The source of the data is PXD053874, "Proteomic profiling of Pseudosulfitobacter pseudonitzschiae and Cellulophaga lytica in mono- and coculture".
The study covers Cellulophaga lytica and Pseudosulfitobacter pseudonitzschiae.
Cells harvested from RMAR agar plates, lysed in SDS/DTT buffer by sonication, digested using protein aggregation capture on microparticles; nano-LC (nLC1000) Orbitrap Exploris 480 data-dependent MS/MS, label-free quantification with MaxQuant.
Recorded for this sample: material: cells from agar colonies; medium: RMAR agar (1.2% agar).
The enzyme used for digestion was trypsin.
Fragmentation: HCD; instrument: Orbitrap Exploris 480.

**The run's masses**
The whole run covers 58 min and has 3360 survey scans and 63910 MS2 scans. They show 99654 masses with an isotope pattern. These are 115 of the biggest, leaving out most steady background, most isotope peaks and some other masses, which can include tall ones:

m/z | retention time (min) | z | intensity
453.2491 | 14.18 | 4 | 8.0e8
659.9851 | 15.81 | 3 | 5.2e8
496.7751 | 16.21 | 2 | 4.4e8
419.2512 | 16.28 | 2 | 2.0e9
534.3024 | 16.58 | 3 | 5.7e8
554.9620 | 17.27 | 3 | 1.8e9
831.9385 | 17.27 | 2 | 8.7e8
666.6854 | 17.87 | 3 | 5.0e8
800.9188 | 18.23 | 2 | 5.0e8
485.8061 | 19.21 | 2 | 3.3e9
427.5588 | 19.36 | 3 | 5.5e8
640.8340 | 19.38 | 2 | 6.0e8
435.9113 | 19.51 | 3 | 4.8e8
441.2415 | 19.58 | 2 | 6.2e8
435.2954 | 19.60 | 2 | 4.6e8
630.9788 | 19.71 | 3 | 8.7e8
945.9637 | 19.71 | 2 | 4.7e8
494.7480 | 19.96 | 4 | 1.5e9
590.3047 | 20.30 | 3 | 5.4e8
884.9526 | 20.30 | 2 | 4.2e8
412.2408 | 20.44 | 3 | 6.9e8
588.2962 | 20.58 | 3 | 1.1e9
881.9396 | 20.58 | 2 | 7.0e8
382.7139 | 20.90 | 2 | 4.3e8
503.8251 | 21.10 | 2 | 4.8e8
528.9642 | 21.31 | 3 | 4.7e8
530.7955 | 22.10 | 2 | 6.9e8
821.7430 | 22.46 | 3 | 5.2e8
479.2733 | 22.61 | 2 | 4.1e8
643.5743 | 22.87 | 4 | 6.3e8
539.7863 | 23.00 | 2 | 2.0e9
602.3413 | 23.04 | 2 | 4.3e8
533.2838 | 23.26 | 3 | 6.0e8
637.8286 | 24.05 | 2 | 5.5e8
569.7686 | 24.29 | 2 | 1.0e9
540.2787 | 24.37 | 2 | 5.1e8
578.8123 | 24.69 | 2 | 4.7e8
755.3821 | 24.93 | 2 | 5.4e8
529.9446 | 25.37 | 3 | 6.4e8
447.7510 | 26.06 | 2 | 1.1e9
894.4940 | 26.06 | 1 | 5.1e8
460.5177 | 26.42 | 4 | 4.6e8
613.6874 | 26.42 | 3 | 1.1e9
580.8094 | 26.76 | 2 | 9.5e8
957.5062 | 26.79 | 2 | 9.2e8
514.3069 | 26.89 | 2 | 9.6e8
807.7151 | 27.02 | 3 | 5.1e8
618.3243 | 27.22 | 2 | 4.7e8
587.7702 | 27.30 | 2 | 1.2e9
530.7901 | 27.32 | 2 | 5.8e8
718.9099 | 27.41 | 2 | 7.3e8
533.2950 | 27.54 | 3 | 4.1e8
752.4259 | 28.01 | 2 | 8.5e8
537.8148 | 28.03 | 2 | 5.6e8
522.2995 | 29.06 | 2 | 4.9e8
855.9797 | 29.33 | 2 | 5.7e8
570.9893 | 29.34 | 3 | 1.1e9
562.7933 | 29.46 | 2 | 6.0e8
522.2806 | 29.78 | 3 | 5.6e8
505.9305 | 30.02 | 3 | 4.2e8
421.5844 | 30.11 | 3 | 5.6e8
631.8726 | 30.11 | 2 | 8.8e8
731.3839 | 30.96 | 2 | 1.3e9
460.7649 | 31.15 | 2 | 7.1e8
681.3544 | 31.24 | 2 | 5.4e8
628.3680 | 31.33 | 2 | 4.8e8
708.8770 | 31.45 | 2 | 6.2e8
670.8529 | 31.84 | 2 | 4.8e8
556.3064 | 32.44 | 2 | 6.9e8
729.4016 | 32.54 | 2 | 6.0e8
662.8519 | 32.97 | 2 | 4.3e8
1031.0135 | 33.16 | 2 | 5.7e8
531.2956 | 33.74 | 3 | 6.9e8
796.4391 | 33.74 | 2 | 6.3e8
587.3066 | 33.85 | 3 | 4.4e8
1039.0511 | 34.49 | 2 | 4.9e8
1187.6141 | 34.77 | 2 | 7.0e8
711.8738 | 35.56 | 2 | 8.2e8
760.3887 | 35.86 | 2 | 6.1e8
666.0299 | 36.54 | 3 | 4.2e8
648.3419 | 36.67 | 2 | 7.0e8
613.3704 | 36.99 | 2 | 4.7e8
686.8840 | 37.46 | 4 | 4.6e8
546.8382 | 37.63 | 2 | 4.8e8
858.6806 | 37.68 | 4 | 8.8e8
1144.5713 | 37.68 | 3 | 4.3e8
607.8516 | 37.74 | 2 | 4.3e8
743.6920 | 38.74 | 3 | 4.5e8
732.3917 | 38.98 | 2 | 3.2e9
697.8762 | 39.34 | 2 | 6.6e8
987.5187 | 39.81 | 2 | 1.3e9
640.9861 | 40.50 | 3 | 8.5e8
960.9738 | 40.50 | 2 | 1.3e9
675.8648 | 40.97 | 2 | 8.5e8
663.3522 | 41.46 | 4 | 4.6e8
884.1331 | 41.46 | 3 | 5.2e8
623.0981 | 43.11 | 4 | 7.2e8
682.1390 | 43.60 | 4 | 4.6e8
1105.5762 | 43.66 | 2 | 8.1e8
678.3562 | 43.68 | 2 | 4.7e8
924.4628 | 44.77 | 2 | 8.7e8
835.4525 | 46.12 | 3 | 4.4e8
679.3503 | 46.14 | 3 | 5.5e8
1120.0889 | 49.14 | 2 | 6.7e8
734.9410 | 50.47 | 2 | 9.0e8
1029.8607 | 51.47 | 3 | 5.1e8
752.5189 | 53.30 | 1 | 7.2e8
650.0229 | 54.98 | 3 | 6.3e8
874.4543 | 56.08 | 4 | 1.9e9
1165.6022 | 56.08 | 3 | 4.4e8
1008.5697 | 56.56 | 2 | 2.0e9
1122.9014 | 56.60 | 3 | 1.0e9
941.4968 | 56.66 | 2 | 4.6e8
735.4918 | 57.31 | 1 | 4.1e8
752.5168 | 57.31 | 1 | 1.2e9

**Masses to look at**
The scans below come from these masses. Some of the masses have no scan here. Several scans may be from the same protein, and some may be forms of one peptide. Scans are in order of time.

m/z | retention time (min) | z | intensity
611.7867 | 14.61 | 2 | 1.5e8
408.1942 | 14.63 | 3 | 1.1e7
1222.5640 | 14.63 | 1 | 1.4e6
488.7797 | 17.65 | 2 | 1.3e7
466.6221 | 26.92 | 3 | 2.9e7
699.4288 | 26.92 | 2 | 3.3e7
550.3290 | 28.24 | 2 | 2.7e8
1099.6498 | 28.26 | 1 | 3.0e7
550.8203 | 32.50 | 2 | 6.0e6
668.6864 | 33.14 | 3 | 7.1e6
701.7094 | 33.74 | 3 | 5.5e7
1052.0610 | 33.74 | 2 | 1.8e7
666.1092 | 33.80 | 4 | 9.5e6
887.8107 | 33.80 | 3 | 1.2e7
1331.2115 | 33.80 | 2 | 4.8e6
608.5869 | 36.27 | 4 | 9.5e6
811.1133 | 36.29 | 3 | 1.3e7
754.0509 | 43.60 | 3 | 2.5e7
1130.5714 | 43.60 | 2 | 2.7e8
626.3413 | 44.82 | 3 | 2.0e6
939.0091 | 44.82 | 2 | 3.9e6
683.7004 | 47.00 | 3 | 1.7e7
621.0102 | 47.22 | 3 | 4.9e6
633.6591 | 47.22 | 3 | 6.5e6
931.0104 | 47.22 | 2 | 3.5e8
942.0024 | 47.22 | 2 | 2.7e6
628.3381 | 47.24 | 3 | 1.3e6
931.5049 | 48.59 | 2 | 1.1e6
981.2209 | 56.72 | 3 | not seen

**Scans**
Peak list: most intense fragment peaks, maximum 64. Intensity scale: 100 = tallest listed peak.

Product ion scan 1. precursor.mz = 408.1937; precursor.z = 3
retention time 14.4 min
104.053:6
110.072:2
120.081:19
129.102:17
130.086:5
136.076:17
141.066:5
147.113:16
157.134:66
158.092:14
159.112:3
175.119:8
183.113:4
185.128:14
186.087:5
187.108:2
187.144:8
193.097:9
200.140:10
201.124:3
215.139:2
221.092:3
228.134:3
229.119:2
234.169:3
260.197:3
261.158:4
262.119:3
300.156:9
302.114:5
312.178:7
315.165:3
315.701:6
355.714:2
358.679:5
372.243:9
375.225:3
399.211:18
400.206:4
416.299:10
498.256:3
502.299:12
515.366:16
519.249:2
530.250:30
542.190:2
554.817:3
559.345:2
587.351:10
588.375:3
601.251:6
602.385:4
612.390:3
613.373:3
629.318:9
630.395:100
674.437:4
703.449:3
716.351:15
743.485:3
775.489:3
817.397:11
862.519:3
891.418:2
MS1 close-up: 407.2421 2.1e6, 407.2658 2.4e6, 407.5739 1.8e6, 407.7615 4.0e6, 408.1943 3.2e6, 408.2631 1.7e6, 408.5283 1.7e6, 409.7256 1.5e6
Ion assignments:
175.119 → y1 +R
312.178 → y2 +H
399.211 → y3 +S
530.250 → y4 +M
629.318 → y5 +V
315.165 → y5++
716.351 → y6 +S
358.679 → y6++
817.397 → y7 +T
519.249 → y9++ +GY
186.087 → b2 +NA
158.092 → a2
104.053 → imm M
110.072 → imm H
136.076 → imm Y
Putative IDs:
#1 NAGYTSVMSHR (very high, 99%)

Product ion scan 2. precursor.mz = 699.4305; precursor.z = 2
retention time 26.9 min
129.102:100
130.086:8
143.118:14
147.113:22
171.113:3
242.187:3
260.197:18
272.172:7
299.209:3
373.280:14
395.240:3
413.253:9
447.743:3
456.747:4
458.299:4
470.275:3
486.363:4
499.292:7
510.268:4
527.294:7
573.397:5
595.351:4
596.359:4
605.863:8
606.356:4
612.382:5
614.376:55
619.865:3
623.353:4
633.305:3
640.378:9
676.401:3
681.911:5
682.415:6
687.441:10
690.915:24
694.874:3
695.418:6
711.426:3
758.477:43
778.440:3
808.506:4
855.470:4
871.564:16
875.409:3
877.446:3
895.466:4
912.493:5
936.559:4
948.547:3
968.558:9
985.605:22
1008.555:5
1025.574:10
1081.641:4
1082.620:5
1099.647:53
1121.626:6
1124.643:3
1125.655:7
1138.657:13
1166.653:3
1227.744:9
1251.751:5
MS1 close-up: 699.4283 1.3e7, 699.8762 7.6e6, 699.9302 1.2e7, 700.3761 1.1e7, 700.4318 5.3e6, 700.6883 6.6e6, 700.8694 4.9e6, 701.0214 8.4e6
Ion assignments:
147.113 → y1 +K
260.197 → y2 +I
373.280 → y3 +L
486.363 → y4 +I
573.397 → y5 +S
687.441 → y6 +N
758.477 → y7 +A
871.564 → y8 +I
985.605 → y9 +N
1099.647 → y10 +N
1227.744 → y11 +K
614.376 → y11++
171.113 → b2 +GI
299.209 → b3 +K
413.253 → b4 +N
527.294 → b5 +N
640.378 → b6 +I
912.493 → b9 +ANS
456.747 → b9++
1025.574 → b10 +I
1138.657 → b11 +L
1251.751 → b12 +I
129.102 → y1-H2O
130.086 → y1-NH3
242.187 → y2-H2O
1081.641 → y10-H2O
1082.620 → y10-NH3
605.863 → y11-NH3++
395.240 → b4-H2O
510.268 → b5-NH3
623.353 → b6-NH3
895.466 → b9-NH3
447.743 → b9-H2O++
1008.555 → b10-NH3
1121.626 → b11-NH3
143.118 → a2
612.382 → a6
690.915 → precursor-NH3++
470.275 → internal-IKNN
Putative IDs:
#1 GIKNNIANSILIK (very high, 99%)
Probably mixed in: MTTEQLVAQIHK [z=2] - y6 695.418, y7 808.506, y8 936.559, y10 1166.653

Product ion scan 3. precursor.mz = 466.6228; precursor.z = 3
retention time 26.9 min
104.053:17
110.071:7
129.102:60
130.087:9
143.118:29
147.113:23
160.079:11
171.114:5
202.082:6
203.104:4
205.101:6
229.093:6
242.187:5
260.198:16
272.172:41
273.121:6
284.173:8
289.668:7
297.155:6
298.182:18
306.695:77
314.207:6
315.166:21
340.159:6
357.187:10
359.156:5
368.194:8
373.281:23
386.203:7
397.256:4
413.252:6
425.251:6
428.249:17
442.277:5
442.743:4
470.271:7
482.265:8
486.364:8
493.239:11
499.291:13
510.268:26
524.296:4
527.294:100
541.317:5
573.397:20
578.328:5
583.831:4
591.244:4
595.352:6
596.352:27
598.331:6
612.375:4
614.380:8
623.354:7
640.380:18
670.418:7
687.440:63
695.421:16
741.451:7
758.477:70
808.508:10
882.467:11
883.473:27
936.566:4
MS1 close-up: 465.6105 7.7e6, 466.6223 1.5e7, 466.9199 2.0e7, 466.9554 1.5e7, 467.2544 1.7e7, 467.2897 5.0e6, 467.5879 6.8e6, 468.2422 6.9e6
Same neutral mass as scan 2, at another charge and at about the same time. Recurring here: scan 2's y1, y2, y3, y4, y5, y6, y7 and y11++.
Ion assignments:
147.113 → y1 +K
260.198 → y2 +I
373.281 → y3 +L
486.364 → y4 +I
573.397 → y5 +S
687.440 → y6 +N
758.477 → y7 +A
614.380 → y11++
171.114 → b2 +GI
413.252 → b4 +KN
527.294 → b5 +N
640.380 → b6 +I
129.102 → y1-H2O
130.087 → y1-NH3
242.187 → y2-H2O
670.418 → y6-NH3
741.451 → y7-NH3
541.317 → y10-H2O++
510.268 → b5-NH3
623.354 → b6-NH3
143.118 → a2
202.082 → internal-NS
229.093 → internal-NN
273.121 → internal-ANS
297.155 → internal-NSI-H2O
314.207 → internal-SIL
315.166 → internal-NSI
357.187 → internal-KNN
386.203 → internal-IANS
428.249 → internal-NSIL
470.271 → internal-IKNN
Putative IDs:
#1 GIKNNIANSILIK (very high, 99%)
Probably mixed in: MTTEQLVAQIHK [z=3] - y2 284.173, y3 397.256, b5 591.244, y5 596.352, y6 695.421, y7 808.508, y8 936.566

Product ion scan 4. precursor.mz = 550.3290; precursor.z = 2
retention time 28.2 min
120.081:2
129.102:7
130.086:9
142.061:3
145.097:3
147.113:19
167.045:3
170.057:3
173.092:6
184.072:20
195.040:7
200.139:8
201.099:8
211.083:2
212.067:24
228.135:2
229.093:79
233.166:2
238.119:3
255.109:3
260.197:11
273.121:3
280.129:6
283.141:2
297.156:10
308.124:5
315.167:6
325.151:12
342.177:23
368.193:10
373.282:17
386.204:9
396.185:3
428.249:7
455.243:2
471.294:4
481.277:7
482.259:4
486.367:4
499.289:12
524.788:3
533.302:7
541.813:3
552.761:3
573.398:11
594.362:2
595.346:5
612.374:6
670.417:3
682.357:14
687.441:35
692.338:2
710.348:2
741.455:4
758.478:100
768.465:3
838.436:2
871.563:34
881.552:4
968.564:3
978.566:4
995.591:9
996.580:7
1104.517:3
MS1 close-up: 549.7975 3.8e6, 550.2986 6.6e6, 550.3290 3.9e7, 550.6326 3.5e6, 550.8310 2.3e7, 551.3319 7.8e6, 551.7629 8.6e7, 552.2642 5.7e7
Against scan 2, the neutral mass is about 298.20 Da lighter. Recurring here: that scan's y1, y2, y3, y4, y5, y6, y7 and y8. Shifted by that mass: that scan's b5 to 229.093 (b2 here), b6 to 342.177 (b3 here).
Ion assignments:
147.113 → y1 +K
260.197 → y2 +I
373.282 → y3 +L
486.367 → y4 +I
573.398 → y5 +S
687.441 → y6 +N
758.478 → y7 +A
871.563 → y8 +I
229.093 → b2 +NN
342.177 → b3 +I
129.102 → y1-H2O
130.086 → y1-NH3
670.417 → y6-NH3
741.455 → y7-NH3
211.083 → b2-H2O
212.067 → b2-NH3
325.151 → b3-NH3
396.185 → b4-NH3
710.348 → b7-NH3
201.099 → a2
541.813 → precursor-NH3++
200.139 → internal-NI-CO
228.135 → internal-NI
255.109 → internal-ANS-H2O
273.121 → internal-ANS
297.156 → internal-NSI-H2O
315.167 → internal-NSI
386.204 → internal-IANS
428.249 → internal-NSIL
Putative IDs:
#1 NNIANSILIK (very high, 99%)

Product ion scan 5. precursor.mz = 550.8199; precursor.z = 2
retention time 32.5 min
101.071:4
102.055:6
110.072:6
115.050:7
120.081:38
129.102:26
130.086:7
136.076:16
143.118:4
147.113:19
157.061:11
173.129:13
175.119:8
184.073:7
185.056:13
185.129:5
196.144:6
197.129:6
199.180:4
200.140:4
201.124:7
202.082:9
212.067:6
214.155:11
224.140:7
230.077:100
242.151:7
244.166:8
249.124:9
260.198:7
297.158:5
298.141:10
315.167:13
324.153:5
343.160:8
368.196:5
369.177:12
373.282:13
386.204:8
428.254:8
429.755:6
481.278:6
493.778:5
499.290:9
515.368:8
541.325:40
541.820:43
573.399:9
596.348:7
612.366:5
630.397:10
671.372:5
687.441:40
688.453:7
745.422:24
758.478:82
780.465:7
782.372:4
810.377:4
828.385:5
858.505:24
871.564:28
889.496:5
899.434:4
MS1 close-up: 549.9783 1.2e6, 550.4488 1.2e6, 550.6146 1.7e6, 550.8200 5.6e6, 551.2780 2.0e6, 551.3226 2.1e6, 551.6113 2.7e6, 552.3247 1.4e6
Relative to scan 4, this peptide measures about 0.98 Da heavier. Shared peaks include that scan's y1, y2, y3, y5, y6, y7 and y8. Shifted by that mass: scan 4's b2 to 230.077, b3 to 343.160.
Ion assignments:
147.113 → y1 +K
260.198 → y2 +I
373.282 → y3 +L
573.399 → y5 +SI
687.441 → y6 +N
758.478 → y7 +A
871.564 → y8 +I
230.077 → b2 +NN[Deamidated]
343.160 → b3 +I
129.102 → y1-H2O
130.086 → y1-NH3
212.067 → b2-H2O
202.082 → a2
315.167 → a3
541.820 → precursor-H2O++
173.129 → internal-SI-CO
185.129 → internal-IA
201.124 → internal-SI
386.204 → internal-IANS
428.254 → internal-NSIL
Putative IDs:
#1 NN[Deamidated]IANSILIK (moderate, 65%)
#2 N[Deamidated]NIANSILIK (very low, 35%)

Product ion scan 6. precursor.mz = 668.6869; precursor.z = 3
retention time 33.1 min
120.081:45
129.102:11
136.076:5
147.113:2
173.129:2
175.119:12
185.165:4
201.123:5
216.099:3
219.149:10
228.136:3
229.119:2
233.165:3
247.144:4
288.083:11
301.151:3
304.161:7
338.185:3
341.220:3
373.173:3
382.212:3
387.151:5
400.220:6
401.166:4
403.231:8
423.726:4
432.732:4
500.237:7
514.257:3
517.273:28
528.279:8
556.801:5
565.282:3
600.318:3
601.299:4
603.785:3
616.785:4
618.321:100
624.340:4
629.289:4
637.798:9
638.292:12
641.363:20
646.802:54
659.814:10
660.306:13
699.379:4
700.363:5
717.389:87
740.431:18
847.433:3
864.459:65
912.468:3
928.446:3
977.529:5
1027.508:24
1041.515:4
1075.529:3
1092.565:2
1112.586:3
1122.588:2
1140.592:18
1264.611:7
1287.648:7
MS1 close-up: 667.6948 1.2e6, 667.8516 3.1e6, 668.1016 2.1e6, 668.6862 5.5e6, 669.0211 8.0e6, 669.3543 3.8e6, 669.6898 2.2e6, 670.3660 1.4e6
Ion assignments:
175.119 → y1 +R
304.161 → y2 +E
403.231 → y3 +V
517.273 → y4 +N
618.321 → y5 +T
717.389 → y6 +V
864.459 → y7 +F
432.732 → y7++
1092.565 → y9 +DL
1264.611 → y11 +GD
301.151 → b3 +GDK
400.220 → b4 +V
528.279 → b5 +Q
641.363 → b6 +L
740.431 → b7 +V
1027.508 → b10 +GDD
514.257 → b10++
1140.592 → b11 +L
1287.648 → b12 +F
601.299 → y5-NH3
699.379 → y6-H2O
700.363 → y6-NH3
847.433 → y7-NH3
423.726 → y7-H2O++
382.212 → b4-H2O
624.340 → b6-NH3
1122.588 → b11-H2O
173.129 → internal-VT-CO
201.123 → internal-VT
216.099 → internal-TN
219.149 → internal-FV-CO
228.136 → internal-VQ
229.119 → internal-DL
247.144 → internal-FV
288.083 → internal-GDD
341.220 → internal-VQL
387.151 → internal-VGDD
401.166 → internal-GDDL
120.081 → imm F
Putative IDs:
#1 GDKVQLVGDDLFVTNVER (very high, 99%)

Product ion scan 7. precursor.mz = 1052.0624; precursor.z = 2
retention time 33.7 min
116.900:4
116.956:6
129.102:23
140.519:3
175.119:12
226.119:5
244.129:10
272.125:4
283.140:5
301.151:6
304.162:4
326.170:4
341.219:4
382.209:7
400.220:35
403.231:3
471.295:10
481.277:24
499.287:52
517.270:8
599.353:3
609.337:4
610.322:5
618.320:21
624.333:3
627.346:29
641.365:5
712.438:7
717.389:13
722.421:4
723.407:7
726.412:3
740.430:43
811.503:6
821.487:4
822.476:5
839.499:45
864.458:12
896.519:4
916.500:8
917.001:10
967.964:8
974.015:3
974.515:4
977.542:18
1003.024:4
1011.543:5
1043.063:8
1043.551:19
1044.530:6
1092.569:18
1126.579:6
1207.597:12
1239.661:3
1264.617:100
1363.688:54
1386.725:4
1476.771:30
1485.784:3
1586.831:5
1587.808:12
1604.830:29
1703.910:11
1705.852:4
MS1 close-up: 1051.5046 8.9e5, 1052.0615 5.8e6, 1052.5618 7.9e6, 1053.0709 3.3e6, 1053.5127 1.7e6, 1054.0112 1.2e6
Against scan 6, this peptide measures about 99.07 Da heavier. Shared peaks include scan 6's y2, y3, y4, y5, y6, y7, y9 and y11. Shifted by that mass: scan 6's b3 to 400.220 (b4 here), b4 to 499.287 (b5 here), b5 to 627.346 (b6 here), b6 to 740.430 (b7 here), b7 to 839.499 (b8 here).
Ion assignments:
175.119 → y1 +R
304.162 → y2 +E
403.231 → y3 +V
517.270 → y4 +N
618.320 → y5 +T
717.389 → y6 +V
864.458 → y7 +F
977.542 → y8 +L
1092.569 → y9 +D
1207.597 → y10 +D
1264.617 → y11 +G
1363.688 → y12 +V
1476.771 → y13 +L
1604.830 → y14 +Q
1703.910 → y15 +V
916.500 → y16++ +K
974.015 → y17++ +D
272.125 → b3 +VGD
400.220 → b4 +K
499.287 → b5 +V
627.346 → b6 +Q
740.430 → b7 +L
839.499 → b8 +V
896.519 → b9 +G
1011.543 → b10 +D
1126.579 → b11 +D
1239.661 → b12 +L
1386.725 → b13 +F
1485.784 → b14 +V
1586.831 → b15 +T
1587.808 → y14-NH3
382.209 → b4-H2O
481.277 → b5-H2O
609.337 → b6-H2O
610.322 → b6-NH3
722.421 → b7-H2O
723.407 → b7-NH3
821.487 → b8-H2O
822.476 → b8-NH3
129.102 → a2
244.129 → a3
471.295 → a5
599.353 → a6
712.438 → a7
811.503 → a8
1043.551 → precursor-NH3++
301.151 → internal-GDK
341.219 → internal-VQL
917.001 → y16++ isotope
974.515 → y17++ isotope
Putative IDs:
#1 VGDKVQLVGDDLFVTNVER (very high, 99%)

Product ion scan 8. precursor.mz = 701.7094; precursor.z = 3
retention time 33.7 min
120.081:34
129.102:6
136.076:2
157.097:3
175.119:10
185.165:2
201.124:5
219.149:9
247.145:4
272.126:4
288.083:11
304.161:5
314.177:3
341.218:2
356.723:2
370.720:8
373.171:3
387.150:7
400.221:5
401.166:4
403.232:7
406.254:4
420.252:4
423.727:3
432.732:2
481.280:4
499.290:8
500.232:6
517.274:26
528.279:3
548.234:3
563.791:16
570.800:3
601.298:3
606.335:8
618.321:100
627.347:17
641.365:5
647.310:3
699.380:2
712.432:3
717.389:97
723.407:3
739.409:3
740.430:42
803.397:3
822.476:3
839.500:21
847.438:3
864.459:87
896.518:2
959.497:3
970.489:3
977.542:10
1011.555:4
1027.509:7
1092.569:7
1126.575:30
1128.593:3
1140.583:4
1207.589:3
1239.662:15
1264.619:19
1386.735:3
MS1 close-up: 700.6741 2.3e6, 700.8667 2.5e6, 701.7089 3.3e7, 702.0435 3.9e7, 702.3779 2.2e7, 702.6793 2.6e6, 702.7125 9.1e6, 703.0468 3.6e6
Same neutral mass as scan 7, in a different charge state and at about the same time. The peaks in common include scan 7's y4, y5, y6, y7, y8, y9, y10 and y11.
Ion assignments:
175.119 → y1 +R
304.161 → y2 +E
403.232 → y3 +V
517.274 → y4 +N
618.321 → y5 +T
717.389 → y6 +V
864.459 → y7 +F
432.732 → y7++
977.542 → y8 +L
1092.569 → y9 +D
1207.589 → y10 +D
1264.619 → y11 +G
157.097 → b2 +VG
272.126 → b3 +D
400.221 → b4 +K
499.290 → b5 +V
627.347 → b6 +Q
314.177 → b6++
740.430 → b7 +L
370.720 → b7++
839.500 → b8 +V
420.252 → b8++
896.518 → b9 +G
1011.555 → b10 +D
1126.575 → b11 +D
563.791 → b11++
1239.662 → b12 +L
1386.735 → b13 +F
601.298 → y5-NH3
699.380 → y6-H2O
847.438 → y7-NH3
423.727 → y7-H2O++
481.280 → b5-H2O
723.407 → b7-NH3
822.476 → b8-NH3
129.102 → a2
712.432 → a7
201.124 → internal-VT
219.149 → internal-FV-CO
247.145 → internal-FV
288.083 → internal-GDD
341.218 → internal-VQL
387.150 → internal-VGDD
401.166 → internal-GDDL
120.081 → imm F
Putative IDs:
#1 VGDKVQLVGDDLFVTNVER (very high, 99%)

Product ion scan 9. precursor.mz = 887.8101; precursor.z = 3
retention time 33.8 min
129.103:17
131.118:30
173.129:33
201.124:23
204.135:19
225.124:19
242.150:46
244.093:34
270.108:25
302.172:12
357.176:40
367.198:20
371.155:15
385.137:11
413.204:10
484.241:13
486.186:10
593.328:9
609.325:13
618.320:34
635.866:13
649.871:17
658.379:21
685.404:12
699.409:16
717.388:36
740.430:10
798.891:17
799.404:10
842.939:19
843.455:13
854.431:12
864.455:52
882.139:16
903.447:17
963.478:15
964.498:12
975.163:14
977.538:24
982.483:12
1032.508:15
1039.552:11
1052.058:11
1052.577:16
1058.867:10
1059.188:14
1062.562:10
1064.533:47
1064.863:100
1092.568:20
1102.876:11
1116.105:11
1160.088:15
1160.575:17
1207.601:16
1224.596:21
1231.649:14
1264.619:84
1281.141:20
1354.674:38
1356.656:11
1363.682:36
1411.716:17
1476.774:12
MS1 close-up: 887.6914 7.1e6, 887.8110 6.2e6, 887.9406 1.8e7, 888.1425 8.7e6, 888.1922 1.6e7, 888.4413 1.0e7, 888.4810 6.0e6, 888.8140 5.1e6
Compared with scan 7, this peptide measures about 558.30 Da heavier. Shared peaks include that scan's y6, y7, y8, y9, y10, y11, y12 and y13.
Ion assignments:
618.320 → y5
717.388 → y6 +V
864.455 → y7 +F
977.538 → y8 +L
1092.568 → y9 +D
1207.601 → y10 +D
1264.619 → y11 +G
1363.682 → y12 +V
1476.774 → y13 +L
1052.058 → y19++
1116.105 → y20++ +K
201.124 → b2 +SL
302.172 → b3 +T
658.379 → b6 +EKV
593.328 → b11++
649.871 → b12++ +L
699.409 → b13++ +V
842.939 → b16++ +GDD
843.455 → y15-H2O++
413.204 → b4-H2O
964.498 → b18-NH3++
173.129 → a2
882.139 → precursor-NH3+++
Putative IDs:
#1 SLTEKVGDKVQLVGDDLFVTNVER (very high, 99%)

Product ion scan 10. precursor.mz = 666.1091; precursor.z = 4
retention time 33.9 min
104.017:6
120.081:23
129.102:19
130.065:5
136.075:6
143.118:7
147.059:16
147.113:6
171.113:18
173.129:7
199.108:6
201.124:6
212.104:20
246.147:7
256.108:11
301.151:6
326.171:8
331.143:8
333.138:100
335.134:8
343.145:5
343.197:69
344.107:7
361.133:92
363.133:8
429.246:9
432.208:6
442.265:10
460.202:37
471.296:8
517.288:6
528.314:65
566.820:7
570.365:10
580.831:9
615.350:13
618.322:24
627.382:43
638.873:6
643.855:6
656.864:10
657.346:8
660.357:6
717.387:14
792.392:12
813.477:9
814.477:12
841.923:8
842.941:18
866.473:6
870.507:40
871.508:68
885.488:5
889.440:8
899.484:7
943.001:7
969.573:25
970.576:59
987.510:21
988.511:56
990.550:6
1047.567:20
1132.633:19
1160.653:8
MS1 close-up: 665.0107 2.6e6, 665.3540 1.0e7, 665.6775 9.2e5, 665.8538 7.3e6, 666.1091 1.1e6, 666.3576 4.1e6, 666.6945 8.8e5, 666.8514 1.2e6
Same neutral mass as scan 9, at another charge and at about the same time. The peaks in common include that scan's b2, b16++, y5 and y6.
Ion assignments:
618.322 → y5
717.387 → y6 +V
201.124 → b2 +SL
842.941 → b16++
899.484 → b17++ +L
301.151 → y5-NH3++
173.129 → a2
120.081 → imm F
Putative IDs:
#1 SLTEKVGDKVQLVGDDLFVTNVER (low, 60%)

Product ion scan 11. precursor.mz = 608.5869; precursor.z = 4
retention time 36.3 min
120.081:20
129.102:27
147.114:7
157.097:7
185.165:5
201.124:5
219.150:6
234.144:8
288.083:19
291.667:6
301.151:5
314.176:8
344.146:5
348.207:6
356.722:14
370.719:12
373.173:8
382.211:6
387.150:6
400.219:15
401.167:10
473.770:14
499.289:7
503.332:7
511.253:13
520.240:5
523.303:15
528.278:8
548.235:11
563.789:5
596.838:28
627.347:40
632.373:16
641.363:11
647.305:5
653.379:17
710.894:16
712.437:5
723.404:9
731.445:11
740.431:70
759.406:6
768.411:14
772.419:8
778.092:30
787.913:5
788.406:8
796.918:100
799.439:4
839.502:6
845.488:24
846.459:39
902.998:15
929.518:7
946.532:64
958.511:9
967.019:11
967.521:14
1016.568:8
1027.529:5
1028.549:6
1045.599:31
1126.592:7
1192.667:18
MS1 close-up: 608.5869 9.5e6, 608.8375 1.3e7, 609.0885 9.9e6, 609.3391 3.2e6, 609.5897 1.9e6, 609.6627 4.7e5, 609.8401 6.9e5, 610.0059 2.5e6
Against scan 7, the neutral mass is about 328.21 Da heavier. Shared peaks include scan 7's b4, b5, b6, b7, b8 and b11. Moved by the same mass: scan 7's y1 to 503.332 (y4 here), y2 to 632.373 (y5 here), y3 to 731.445 (y6 here), y4 to 845.488 (y7 here), y5 to 946.532 (y8 here).
Ion assignments:
147.114 → y1 +K
234.144 → y2 +S
503.332 → y4 +RL
632.373 → y5 +E
731.445 → y6 +V
845.488 → y7 +N
946.532 → y8 +T
473.770 → y8++
1045.599 → y9 +V
523.303 → y9++
1192.667 → y10 +F
596.838 → y10++
653.379 → y11++ +L
710.894 → y12++ +D
768.411 → y13++ +D
796.918 → y14++ +G
846.459 → y15++ +V
902.998 → y16++ +L
967.019 → y17++ +Q
1016.568 → y18++ +V
778.092 → y21+++ +GDK
157.097 → b2 +VG
400.219 → b4 +DK
499.289 → b5 +V
627.347 → b6 +Q
314.176 → b6++
740.431 → b7 +L
370.719 → b7++
839.502 → b8 +V
1126.592 → b11 +GDD
563.789 → b11++
929.518 → y8-NH3
759.406 → y13-H2O++
787.913 → y14-H2O++
788.406 → y14-NH3++
958.511 → y17-NH3++
382.211 → b4-H2O
723.404 → b7-NH3
129.102 → a2
712.437 → a7
201.124 → internal-VT
288.083 → internal-GDD
301.151 → internal-GDK
344.146 → internal-DDL
387.150 → internal-VGDD
401.167 → internal-GDDL
120.081 → imm F
967.521 → y17++ isotope
Putative IDs:
#1 VGDKVQLVGDDLFVTNVERLSK (very high, 99%)

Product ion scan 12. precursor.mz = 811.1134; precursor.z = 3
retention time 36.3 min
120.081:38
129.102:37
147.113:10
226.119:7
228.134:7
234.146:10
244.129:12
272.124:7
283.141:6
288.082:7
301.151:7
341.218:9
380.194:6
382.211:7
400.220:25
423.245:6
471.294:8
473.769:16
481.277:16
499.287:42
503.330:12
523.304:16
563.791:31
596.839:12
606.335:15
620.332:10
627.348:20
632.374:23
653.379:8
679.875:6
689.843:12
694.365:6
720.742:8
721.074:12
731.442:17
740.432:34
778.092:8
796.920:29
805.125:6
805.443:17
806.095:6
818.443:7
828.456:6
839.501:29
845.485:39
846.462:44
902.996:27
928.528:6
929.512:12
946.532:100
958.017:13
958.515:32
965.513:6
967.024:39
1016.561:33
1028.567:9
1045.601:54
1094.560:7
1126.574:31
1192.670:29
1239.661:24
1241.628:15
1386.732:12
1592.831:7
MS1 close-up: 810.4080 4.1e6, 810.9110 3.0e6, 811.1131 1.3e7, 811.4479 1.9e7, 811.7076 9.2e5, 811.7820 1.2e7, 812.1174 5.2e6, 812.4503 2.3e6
Same neutral mass as scan 11, at another charge and at about the same time. The peaks in common include that scan's y10, y10++, y11++, y14++, y16++, y17++, y18++ and y21+++.
Ion assignments:
147.113 → y1 +K
234.146 → y2 +S
503.330 → y4 +RL
632.374 → y5 +E
731.442 → y6 +V
845.485 → y7 +N
423.245 → y7++
946.532 → y8 +T
473.769 → y8++
1045.601 → y9 +V
523.304 → y9++
1192.670 → y10 +F
596.839 → y10++
653.379 → y11++ +L
1592.831 → y14 +GDD
796.920 → y14++
902.996 → y16++ +LV
967.024 → y17++ +Q
1016.561 → y18++ +V
720.742 → y19+++ +K
778.092 → y21+++ +GD
272.124 → b3 +VGD
400.220 → b4 +K
499.287 → b5 +V
627.348 → b6 +Q
740.432 → b7 +L
839.501 → b8 +V
1126.574 → b11 +GDD
563.791 → b11++
1239.661 → b12 +L
620.332 → b12++
1386.732 → b13 +F
828.456 → y7-NH3
928.528 → y8-H2O
929.512 → y8-NH3
1028.567 → y9-NH3
958.017 → y17-H2O++
958.515 → y17-NH3++
382.211 → b4-H2O
481.277 → b5-H2O
129.102 → a2
244.129 → a3
471.294 → a5
805.443 → precursor-NH3+++
228.134 → internal-VQ
288.082 → internal-GDD
301.151 → internal-GDK
341.218 → internal-VQL
120.081 → imm F
721.074 → y19+++ isotope
Putative IDs:
#1 VGDKVQLVGDDLFVTNVERLSK (very high, 99%)

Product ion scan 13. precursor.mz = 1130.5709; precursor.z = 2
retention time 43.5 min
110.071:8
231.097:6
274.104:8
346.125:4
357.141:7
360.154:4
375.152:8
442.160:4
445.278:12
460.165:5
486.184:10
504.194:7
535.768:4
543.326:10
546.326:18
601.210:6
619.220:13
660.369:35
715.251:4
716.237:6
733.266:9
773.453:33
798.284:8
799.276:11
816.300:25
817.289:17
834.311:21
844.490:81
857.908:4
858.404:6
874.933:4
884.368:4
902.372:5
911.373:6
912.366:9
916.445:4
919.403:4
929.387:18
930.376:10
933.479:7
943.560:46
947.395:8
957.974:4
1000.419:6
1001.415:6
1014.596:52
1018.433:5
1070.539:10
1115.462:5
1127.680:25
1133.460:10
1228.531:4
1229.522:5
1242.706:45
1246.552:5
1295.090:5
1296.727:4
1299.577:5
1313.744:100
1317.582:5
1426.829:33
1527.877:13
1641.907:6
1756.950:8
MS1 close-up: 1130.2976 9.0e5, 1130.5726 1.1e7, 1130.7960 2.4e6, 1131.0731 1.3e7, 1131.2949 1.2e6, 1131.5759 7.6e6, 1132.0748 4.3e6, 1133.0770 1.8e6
Ion assignments:
445.278 → y4
546.326 → y5 +T
660.369 → y6 +N
773.453 → y7 +L
844.490 → y8 +A
943.560 → y9 +V
1014.596 → y10 +A
1127.680 → y11 +L
1242.706 → y12 +D
1313.744 → y13 +A
1426.829 → y14 +I
1527.877 → y15 +T
1641.907 → y16 +N
1756.950 → y17 +D
274.104 → b3 +SGE
375.152 → b4 +T
504.194 → b5 +E
619.220 → b6 +D
733.266 → b7 +N
834.311 → b8 +T
947.395 → b9 +I
1018.433 → b10 +A
1133.460 → b11 +D
1246.552 → b12 +L
1317.582 → b13 +A
1296.727 → y13-NH3
357.141 → b4-H2O
486.184 → b5-H2O
601.210 → b6-H2O
715.251 → b7-H2O
716.237 → b7-NH3
816.300 → b8-H2O
817.289 → b8-NH3
929.387 → b9-H2O
930.376 → b9-NH3
1000.419 → b10-H2O
1001.415 → b10-NH3
1228.531 → b12-H2O
1229.522 → b12-NH3
1299.577 → b13-H2O
919.403 → a9
231.097 → internal-ET
346.125 → internal-TED
460.165 → internal-TEDN
Putative IDs:
#1 SGETEDNTIADLAVALNTGQIK (very high, 99%)

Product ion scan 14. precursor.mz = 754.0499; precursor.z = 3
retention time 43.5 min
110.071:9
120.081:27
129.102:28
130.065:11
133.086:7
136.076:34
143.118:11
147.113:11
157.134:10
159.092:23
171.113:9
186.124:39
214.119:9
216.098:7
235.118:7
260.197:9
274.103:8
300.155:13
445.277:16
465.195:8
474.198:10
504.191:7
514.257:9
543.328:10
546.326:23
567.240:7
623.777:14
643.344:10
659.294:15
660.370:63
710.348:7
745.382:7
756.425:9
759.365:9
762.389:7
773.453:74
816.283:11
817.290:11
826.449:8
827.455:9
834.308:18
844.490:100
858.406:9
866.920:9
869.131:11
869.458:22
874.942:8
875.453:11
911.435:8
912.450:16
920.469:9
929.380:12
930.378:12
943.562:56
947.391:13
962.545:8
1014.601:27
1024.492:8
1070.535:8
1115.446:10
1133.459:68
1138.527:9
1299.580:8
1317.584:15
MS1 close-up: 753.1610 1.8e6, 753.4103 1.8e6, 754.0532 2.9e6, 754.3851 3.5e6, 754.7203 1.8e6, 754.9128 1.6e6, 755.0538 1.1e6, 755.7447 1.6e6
Same neutral mass as scan 13, at another charge and at about the same time. Recurring here: that scan's b13, y4, y5, y6, y7, y8, y9 and y10.
Ion assignments:
147.113 → y1 +K
260.197 → y2 +I
445.277 → y4 +GQ
546.326 → y5 +T
660.370 → y6 +N
773.453 → y7 +L
844.490 → y8 +A
943.562 → y9 +V
1014.601 → y10 +A
274.103 → b3 +SGE
504.191 → b5 +TE
834.308 → b8 +DNT
947.391 → b9 +I
1133.459 → b11 +AD
1317.584 → b13 +LA
129.102 → y1-H2O
643.344 → y6-NH3
756.425 → y7-NH3
817.290 → b8-NH3
929.380 → b9-H2O
930.378 → b9-NH3
1115.446 → b11-H2O
1299.580 → b13-H2O
143.118 → internal-AV-CO
171.113 → internal-AV
216.098 → internal-NT
300.155 → internal-IAD
Putative IDs:
#1 SGETEDNTIADLAVALNTGQIK (very high, 99%)

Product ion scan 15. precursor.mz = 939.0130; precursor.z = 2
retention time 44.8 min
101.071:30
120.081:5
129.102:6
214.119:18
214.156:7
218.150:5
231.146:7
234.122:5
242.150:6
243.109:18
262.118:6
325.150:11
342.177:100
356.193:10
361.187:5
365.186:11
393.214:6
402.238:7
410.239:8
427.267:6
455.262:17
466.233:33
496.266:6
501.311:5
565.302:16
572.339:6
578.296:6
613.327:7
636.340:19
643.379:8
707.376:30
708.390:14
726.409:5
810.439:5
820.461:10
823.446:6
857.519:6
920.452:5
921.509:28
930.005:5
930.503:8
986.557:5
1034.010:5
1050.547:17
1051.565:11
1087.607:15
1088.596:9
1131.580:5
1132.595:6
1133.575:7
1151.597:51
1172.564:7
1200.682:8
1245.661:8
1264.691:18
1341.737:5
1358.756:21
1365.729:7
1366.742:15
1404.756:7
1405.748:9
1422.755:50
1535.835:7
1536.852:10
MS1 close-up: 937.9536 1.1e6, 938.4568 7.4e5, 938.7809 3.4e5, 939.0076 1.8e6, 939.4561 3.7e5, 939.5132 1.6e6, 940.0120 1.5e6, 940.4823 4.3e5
Ion assignments:
218.150 → y2 +AK
365.186 → y3 +M[Oxidation]
466.233 → y4 +T
565.302 → y5 +V
636.340 → y6 +A
707.376 → y7 +A
820.461 → y8 +I
921.509 → y9 +T
1050.547 → y10 +E
1151.597 → y11 +T
1264.691 → y12 +L
1365.729 → y13 +T
1422.755 → y14 +G
1535.835 → y15 +I
214.119 → b2 +VN
342.177 → b3 +Q
455.262 → b4 +I
613.327 → b6 +GT
726.409 → b7 +L
129.102 → y1-H2O
402.238 → y4-CH4SO
572.339 → y6-CH4SO
643.379 → y7-CH4SO
986.557 → y10-CH4SO
1087.607 → y11-CH4SO
1200.682 → y12-CH4SO
1358.756 → y14-CH4SO
823.446 → y16-H2O++
325.150 → b3-NH3
810.439 → b8-NH3
427.267 → a4
930.005 → precursor-H2O++
214.156 → internal-QI-CO
242.150 → internal-QI
243.109 → internal-NQ
356.193 → internal-NQI
101.071 → imm Q
930.503 → precursor-H2O++ isotope
1536.852 → y15 isotope
Putative IDs:
#1 VNQIGTLTETIAAVTM[Oxidation]AK (very high, 99%)

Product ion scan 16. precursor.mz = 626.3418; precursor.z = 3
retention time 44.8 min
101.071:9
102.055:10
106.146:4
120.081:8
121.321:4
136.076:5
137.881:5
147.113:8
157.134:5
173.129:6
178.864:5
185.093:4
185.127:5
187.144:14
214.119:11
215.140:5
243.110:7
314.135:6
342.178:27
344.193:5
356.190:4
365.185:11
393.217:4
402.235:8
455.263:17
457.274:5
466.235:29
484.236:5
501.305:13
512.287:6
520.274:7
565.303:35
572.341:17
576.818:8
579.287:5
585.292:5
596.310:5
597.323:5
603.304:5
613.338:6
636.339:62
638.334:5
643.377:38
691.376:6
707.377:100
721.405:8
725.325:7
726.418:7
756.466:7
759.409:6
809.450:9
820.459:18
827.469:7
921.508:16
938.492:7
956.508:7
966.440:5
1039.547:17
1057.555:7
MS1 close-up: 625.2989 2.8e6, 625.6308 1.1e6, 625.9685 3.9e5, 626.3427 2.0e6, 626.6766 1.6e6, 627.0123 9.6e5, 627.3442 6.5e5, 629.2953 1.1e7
Same neutral mass as scan 15, at another charge and at about the same time. Shared peaks include scan 15's b7, y3, y4, y5, y6, y7, y8 and y9.
Ion assignments:
147.113 → y1 +K
365.185 → y3 +M[Oxidation]A
466.235 → y4 +T
565.303 → y5 +V
636.339 → y6 +A
707.377 → y7 +A
820.459 → y8 +I
921.508 → y9 +T
214.119 → b2 +VN
342.178 → b3 +Q
455.263 → b4 +I
512.287 → b5 +G
613.338 → b6 +T
726.418 → b7 +L
827.469 → b8 +T
956.508 → b9 +E
1057.555 → b10 +T
402.235 → y4-CH4SO
501.305 → y5-CH4SO
572.341 → y6-CH4SO
643.377 → y7-CH4SO
756.466 → y8-CH4SO
596.310 → b6-NH3
809.450 → b8-H2O
938.492 → b9-H2O
1039.547 → b10-H2O
157.134 → internal-IA-CO
185.127 → internal-IA
187.144 → internal-TL-CO
215.140 → internal-TL
243.110 → internal-NQ
101.071 → imm Q
102.055 → imm E
Putative IDs:
#1 VNQIGTLTETIAAVTM[Oxidation]AK (very high, 99%)

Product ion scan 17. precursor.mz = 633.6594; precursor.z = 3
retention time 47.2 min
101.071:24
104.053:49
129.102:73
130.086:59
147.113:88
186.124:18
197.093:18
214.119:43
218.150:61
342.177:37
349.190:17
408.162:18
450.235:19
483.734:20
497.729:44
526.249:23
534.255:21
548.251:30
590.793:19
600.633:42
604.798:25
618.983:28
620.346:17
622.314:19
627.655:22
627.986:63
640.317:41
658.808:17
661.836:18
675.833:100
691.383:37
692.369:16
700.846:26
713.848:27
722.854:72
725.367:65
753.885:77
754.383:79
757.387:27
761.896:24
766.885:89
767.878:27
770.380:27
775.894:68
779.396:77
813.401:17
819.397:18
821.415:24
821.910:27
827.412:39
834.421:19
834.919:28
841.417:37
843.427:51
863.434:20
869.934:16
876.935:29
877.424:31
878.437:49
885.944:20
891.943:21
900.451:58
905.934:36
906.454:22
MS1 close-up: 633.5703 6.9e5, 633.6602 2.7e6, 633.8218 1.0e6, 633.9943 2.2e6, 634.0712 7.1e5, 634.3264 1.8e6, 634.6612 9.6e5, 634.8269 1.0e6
Relative to scan 15, the neutral mass is about 21.94 Da heavier. Shared peaks include scan 15's b2, b3 and y2.
Ion assignments:
147.113 → y1 +K
218.150 → y2 +A
349.190 → y3 +M
450.235 → y4 +T
620.346 → y6 +AV
691.383 → y7 +A
722.854 → y14++
779.396 → y15++ +I
843.427 → y16++ +Q
900.451 → y17++ +N
600.633 → y17+++
214.119 → b2 +VN
342.177 → b3 +Q
129.102 → y1-H2O
130.086 → y1-NH3
713.848 → y14-H2O++
834.421 → y16-H2O++
834.919 → y16-NH3++
891.943 → y17-NH3++
197.093 → b2-NH3
186.124 → a2
627.655 → precursor-H2O+++
627.986 → precursor-NH3+++
101.071 → imm Q
104.053 → imm M
Putative IDs:
#1 VNQIGTLTETIAAVTMAK with a calcium ion in place of two protons (+37.947 Da); the site is not settled (high, 90%)

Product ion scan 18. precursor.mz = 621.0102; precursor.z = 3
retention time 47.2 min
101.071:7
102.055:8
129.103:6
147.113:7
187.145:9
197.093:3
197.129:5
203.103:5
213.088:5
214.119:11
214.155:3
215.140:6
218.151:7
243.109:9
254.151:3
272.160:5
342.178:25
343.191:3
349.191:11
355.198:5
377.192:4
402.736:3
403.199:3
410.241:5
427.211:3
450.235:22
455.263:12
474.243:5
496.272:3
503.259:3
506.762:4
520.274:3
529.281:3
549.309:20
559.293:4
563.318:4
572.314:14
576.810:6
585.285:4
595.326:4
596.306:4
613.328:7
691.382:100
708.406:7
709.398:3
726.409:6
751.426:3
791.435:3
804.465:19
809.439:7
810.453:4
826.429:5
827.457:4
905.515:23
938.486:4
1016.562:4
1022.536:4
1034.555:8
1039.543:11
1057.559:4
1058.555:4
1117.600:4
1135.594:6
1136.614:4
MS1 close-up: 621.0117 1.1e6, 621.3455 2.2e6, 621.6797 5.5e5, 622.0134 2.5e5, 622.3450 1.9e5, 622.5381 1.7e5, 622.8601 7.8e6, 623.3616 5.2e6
Relative to scan 16, this peptide measures about 15.99 Da lighter. The peaks in common include that scan's b2, b3, b4, b6, b7, b8, b10 and y1. Moved by the same mass: scan 16's y3 to 349.191, y4 to 450.235, y5 to 549.309, y7 to 691.382, y8 to 804.465.
Ion assignments:
147.113 → y1 +K
218.151 → y2 +A
349.191 → y3 +M
450.235 → y4 +T
549.309 → y5 +V
691.382 → y7 +AA
804.465 → y8 +I
402.736 → y8++
905.515 → y9 +T
1034.555 → y10 +E
1135.594 → y11 +T
214.119 → b2 +VN
342.178 → b3 +Q
455.263 → b4 +I
613.328 → b6 +GT
726.409 → b7 +L
827.457 → b8 +T
1057.559 → b10 +ET
129.103 → y1-H2O
1117.600 → y11-H2O
559.293 → y11-H2O++
751.426 → y15-H2O++
197.093 → b2-NH3
595.326 → b6-H2O
596.306 → b6-NH3
708.406 → b7-H2O
709.398 → b7-NH3
938.486 → b9-H2O
1039.543 → b10-H2O
187.145 → internal-TL-CO
197.129 → internal-TL-H2O
215.140 → internal-TL
243.109 → internal-NQ
254.151 → internal-IGT-H2O
272.160 → internal-IGT
403.199 → internal-AVTM
101.071 → imm Q
102.055 → imm E
1058.555 → b10 isotope
Putative IDs:
#1 VNQIGTLTETIAAVTMAK (very high, 99%)

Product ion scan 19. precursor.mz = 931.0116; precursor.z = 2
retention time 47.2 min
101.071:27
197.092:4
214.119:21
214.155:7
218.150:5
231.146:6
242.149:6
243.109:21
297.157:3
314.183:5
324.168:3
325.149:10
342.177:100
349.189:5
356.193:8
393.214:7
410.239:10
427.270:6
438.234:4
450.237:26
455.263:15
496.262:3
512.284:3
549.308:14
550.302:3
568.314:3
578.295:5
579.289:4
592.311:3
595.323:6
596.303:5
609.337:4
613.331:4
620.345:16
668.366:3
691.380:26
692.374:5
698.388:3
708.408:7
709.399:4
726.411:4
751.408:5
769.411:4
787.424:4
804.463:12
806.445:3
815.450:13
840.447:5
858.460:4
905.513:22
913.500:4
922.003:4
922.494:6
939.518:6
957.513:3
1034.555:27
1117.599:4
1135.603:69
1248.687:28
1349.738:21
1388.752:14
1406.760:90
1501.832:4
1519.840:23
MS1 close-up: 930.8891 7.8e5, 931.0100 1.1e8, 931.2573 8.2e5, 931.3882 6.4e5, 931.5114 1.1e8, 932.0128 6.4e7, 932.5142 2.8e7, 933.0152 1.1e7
Same neutral mass as scan 18, in a different charge state and at about the same time. Shared peaks include scan 18's y3, y4, y5, y7, y8, y9, y10 and y11.
Ion assignments:
218.150 → y2 +AK
349.189 → y3 +M
450.237 → y4 +T
549.308 → y5 +V
620.345 → y6 +A
691.380 → y7 +A
804.463 → y8 +I
905.513 → y9 +T
1034.555 → y10 +E
1135.603 → y11 +T
1248.687 → y12 +L
1349.738 → y13 +T
1406.760 → y14 +G
1519.840 → y15 +I
214.119 → b2 +VN
342.177 → b3 +Q
455.263 → b4 +I
512.284 → b5 +G
613.331 → b6 +T
726.411 → b7 +L
1117.599 → y11-H2O
1388.752 → y14-H2O
1501.832 → y15-H2O
815.450 → y16-H2O++
197.092 → b2-NH3
324.168 → b3-H2O
325.149 → b3-NH3
438.234 → b4-NH3
595.323 → b6-H2O
596.303 → b6-NH3
708.408 → b7-H2O
314.183 → a3
427.270 → a4
922.003 → precursor-H2O++
922.494 → precursor-NH3++
214.155 → internal-QI-CO
242.149 → internal-QI
243.109 → internal-NQ
356.193 → internal-NQI
101.071 → imm Q
Putative IDs:
#1 VNQIGTLTETIAAVTMAK (very high, 99%)

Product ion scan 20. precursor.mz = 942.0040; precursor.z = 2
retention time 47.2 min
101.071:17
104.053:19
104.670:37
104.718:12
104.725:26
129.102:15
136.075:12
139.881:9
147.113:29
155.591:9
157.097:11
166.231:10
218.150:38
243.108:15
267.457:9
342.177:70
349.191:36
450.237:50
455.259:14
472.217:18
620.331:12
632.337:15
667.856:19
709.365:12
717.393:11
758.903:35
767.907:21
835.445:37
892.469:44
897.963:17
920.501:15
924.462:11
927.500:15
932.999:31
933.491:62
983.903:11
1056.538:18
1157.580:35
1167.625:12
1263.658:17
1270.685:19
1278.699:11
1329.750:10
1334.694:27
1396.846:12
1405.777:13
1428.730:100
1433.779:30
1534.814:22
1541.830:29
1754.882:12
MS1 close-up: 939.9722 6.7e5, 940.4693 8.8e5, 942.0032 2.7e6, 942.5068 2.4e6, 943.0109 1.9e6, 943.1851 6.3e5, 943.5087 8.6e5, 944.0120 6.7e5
Compared with scan 18, the neutral mass is about 21.98 Da heavier. Shared peaks include scan 18's b3, b4, y1, y2, y3 and y4. Moved by the same mass: that scan's y10 to 1056.538, y11 to 1157.580.
Ion assignments:
147.113 → y1 +K
218.150 → y2 +A
349.191 → y3 +M
450.237 → y4 +T
1056.538 → y10
1157.580 → y11 +T
1270.685 → y12 +L
1428.730 → y14 +GT
1541.830 → y15 +I
835.445 → y16++ +Q
892.469 → y17++ +N
342.177 → b3 +VNQ
455.259 → b4 +I
1263.658 → b12
1334.694 → b13 +A
1433.779 → b14 +V
1534.814 → b15 +T
129.102 → y1-H2O
932.999 → precursor-H2O++
933.491 → precursor-NH3++
243.108 → internal-NQ
101.071 → imm Q
104.053 → imm M
Putative IDs:
#1 VNQIGTLTETIAAVTMAK + a sodium ion in place of a proton (+21.982 Da) (site open) (high, 90%)

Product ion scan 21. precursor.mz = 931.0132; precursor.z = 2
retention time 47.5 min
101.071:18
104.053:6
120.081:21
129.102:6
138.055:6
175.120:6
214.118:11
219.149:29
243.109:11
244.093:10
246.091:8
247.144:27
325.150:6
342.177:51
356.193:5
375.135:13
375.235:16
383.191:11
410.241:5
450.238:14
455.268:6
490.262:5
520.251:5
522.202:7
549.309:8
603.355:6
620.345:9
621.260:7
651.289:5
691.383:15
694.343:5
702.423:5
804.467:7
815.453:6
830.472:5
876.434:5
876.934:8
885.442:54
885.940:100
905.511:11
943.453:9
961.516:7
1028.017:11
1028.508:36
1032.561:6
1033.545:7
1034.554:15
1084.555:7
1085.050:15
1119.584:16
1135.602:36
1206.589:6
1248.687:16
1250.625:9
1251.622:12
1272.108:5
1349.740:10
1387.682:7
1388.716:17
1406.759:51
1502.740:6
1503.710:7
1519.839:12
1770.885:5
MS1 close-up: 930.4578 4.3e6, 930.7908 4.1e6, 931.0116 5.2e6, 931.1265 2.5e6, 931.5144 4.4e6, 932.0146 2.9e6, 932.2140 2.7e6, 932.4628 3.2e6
Same neutral mass as scan 18, in a different charge state and at about the same time. Recurring here: that scan's b4, y4, y5, y7, y8, y9, y10 and y11.
Ion assignments:
450.238 → y4
549.309 → y5 +V
620.345 → y6 +A
691.383 → y7 +A
804.467 → y8 +I
905.511 → y9 +T
1034.554 → y10 +E
1135.602 → y11 +T
1248.687 → y12 +L
1349.740 → y13 +T
1406.759 → y14 +G
1519.839 → y15 +I
214.118 → b2 +VN
342.177 → b3 +Q
455.268 → b4 +I
129.102 → y1-H2O
815.453 → y16-H2O++
325.150 → b3-NH3
356.193 → internal-NQI
101.071 → imm Q
104.053 → imm M
Putative IDs:
#1 VNQIGTLTETIAAVTMAK (very high, 99%)

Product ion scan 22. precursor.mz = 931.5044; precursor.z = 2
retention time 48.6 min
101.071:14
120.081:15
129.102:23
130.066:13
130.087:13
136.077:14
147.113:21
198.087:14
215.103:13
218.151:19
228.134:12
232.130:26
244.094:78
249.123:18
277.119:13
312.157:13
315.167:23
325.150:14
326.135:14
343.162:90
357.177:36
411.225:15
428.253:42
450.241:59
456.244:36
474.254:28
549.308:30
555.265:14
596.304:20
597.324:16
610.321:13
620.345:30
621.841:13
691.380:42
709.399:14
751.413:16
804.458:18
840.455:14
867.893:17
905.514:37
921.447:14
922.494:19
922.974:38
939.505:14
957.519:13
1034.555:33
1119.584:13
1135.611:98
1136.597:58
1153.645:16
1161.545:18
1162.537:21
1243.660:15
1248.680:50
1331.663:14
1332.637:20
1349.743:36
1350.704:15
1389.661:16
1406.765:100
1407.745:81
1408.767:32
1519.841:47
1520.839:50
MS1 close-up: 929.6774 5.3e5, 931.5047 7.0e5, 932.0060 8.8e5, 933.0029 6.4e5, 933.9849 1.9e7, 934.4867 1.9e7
Against scan 21, this peptide measures about 0.98 Da heavier. The peaks in common include that scan's y8, y9, y10, y11, y12, y13, y14 and y15. Moved by the same mass: scan 21's b2 to 215.103, b3 to 343.162, b4 to 456.244.
Ion assignments:
147.113 → y1 +K
218.151 → y2 +A
450.241 → y4 +TM
549.308 → y5 +V
620.345 → y6 +A
691.380 → y7 +A
804.458 → y8 +I
905.514 → y9 +T
1034.555 → y10 +E
1135.611 → y11 +T
1248.680 → y12 +L
1349.743 → y13 +T
1406.765 → y14 +G
1519.841 → y15 +I
215.103 → b2 +VN[Deamidated]
343.162 → b3 +Q
456.244 → b4 +I
129.102 → y1-H2O
130.087 → y1-NH3
751.413 → y15-H2O++
325.150 → b3-H2O
326.135 → b3-NH3
596.304 → b6-H2O
315.167 → a3
428.253 → a4
922.494 → precursor-H2O++
244.094 → internal-N[Deamidated]Q
357.177 → internal-N[Deamidated]QI
101.071 → imm Q
1520.839 → y15 isotope
Putative IDs:
#1 VN[Deamidated]QIGTLTETIAAVTMAK (high, 95%)

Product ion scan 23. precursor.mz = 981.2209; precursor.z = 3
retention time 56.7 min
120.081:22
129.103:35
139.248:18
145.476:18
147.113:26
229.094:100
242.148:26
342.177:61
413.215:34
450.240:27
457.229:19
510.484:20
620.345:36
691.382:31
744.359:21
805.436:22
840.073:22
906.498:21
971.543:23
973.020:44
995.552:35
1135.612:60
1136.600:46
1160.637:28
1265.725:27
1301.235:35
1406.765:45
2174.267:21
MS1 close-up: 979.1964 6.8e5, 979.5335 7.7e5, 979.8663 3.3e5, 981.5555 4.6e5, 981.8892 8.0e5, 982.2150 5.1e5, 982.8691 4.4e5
Compared with scan 21, this peptide measures about 1080.63 Da heavier. Shared peaks include scan 21's y4, y6, y7, y11 and y14.
Ion assignments:
147.113 → y1 +K
450.240 → y4 +TMA
620.345 → y6 +AV
691.382 → y7 +A
1135.612 → y11
1406.765 → y14 +GTL
229.094 → b2 +NN
342.177 → b3 +I
413.215 → b4 +A
129.103 → y1-H2O
242.148 → internal-QI
Putative IDs:
#1 NNIANSILIKVNQIGTLTETIAAVTMAK (high, 90%)

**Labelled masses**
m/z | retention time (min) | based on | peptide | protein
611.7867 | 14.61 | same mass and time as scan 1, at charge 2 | NAGYTSVMSHR | eno
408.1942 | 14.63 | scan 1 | NAGYTSVMSHR | eno
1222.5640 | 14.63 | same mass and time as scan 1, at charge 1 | NAGYTSVMSHR | eno
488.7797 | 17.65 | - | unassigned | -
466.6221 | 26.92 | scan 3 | GIKNNIANSILIK | eno
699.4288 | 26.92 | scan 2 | GIKNNIANSILIK | eno
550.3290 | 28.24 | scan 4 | NNIANSILIK | eno
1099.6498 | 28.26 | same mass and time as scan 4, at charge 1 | NNIANSILIK | eno
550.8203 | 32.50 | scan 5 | NN[Deamidated]IANSILIK (site uncertain) | eno
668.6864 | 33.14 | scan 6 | GDKVQLVGDDLFVTNVER | eno
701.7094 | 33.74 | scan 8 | VGDKVQLVGDDLFVTNVER | eno
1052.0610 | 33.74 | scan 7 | VGDKVQLVGDDLFVTNVER | eno
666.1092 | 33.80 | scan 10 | SLTEKVGDKVQLVGDDLFVTNVER (uncertain) | eno, if the peptide is right
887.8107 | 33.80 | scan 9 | SLTEKVGDKVQLVGDDLFVTNVER | eno
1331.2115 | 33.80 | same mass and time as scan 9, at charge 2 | SLTEKVGDKVQLVGDDLFVTNVER | eno
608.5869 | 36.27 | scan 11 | VGDKVQLVGDDLFVTNVERLSK | eno
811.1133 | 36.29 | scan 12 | VGDKVQLVGDDLFVTNVERLSK | eno
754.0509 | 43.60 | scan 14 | SGETEDNTIADLAVALNTGQIK | eno
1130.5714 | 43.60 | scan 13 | SGETEDNTIADLAVALNTGQIK | eno
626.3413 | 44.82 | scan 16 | VNQIGTLTETIAAVTM[Oxidation]AK | eno
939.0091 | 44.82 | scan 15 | VNQIGTLTETIAAVTM[Oxidation]AK | eno
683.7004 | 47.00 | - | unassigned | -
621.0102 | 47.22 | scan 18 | VNQIGTLTETIAAVTMAK | eno
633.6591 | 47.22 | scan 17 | VNQIGTLTETIAAVTMAK and a calcium ion in place of two protons (+37.947 Da), position not fixed by the fragments | eno
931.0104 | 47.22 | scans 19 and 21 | VNQIGTLTETIAAVTMAK | eno
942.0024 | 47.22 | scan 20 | VNQIGTLTETIAAVTMAK, carrying a sodium ion in place of a proton (+21.982 Da) at an undetermined site | eno
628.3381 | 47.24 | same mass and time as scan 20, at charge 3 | VNQIGTLTETIAAVTMAK + a sodium ion in place of a proton (+21.982 Da) (site open) | eno
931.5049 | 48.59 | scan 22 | VN[Deamidated]QIGTLTETIAAVTMAK | eno
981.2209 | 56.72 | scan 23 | NNIANSILIKVNQIGTLTETIAAVTMAK | eno

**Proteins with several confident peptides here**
- Scans 1, 2, 3, 4, 5, 6, 7, 8, 9, 11, 12, 13, 14, 15, 16, 17, 18, 19, 20, 21, 22 and 23: 10 peptides of Enolase (eno, F0RF21). These scans cover residues 302-392 of its 430 residues. Scan 10 may belong here too.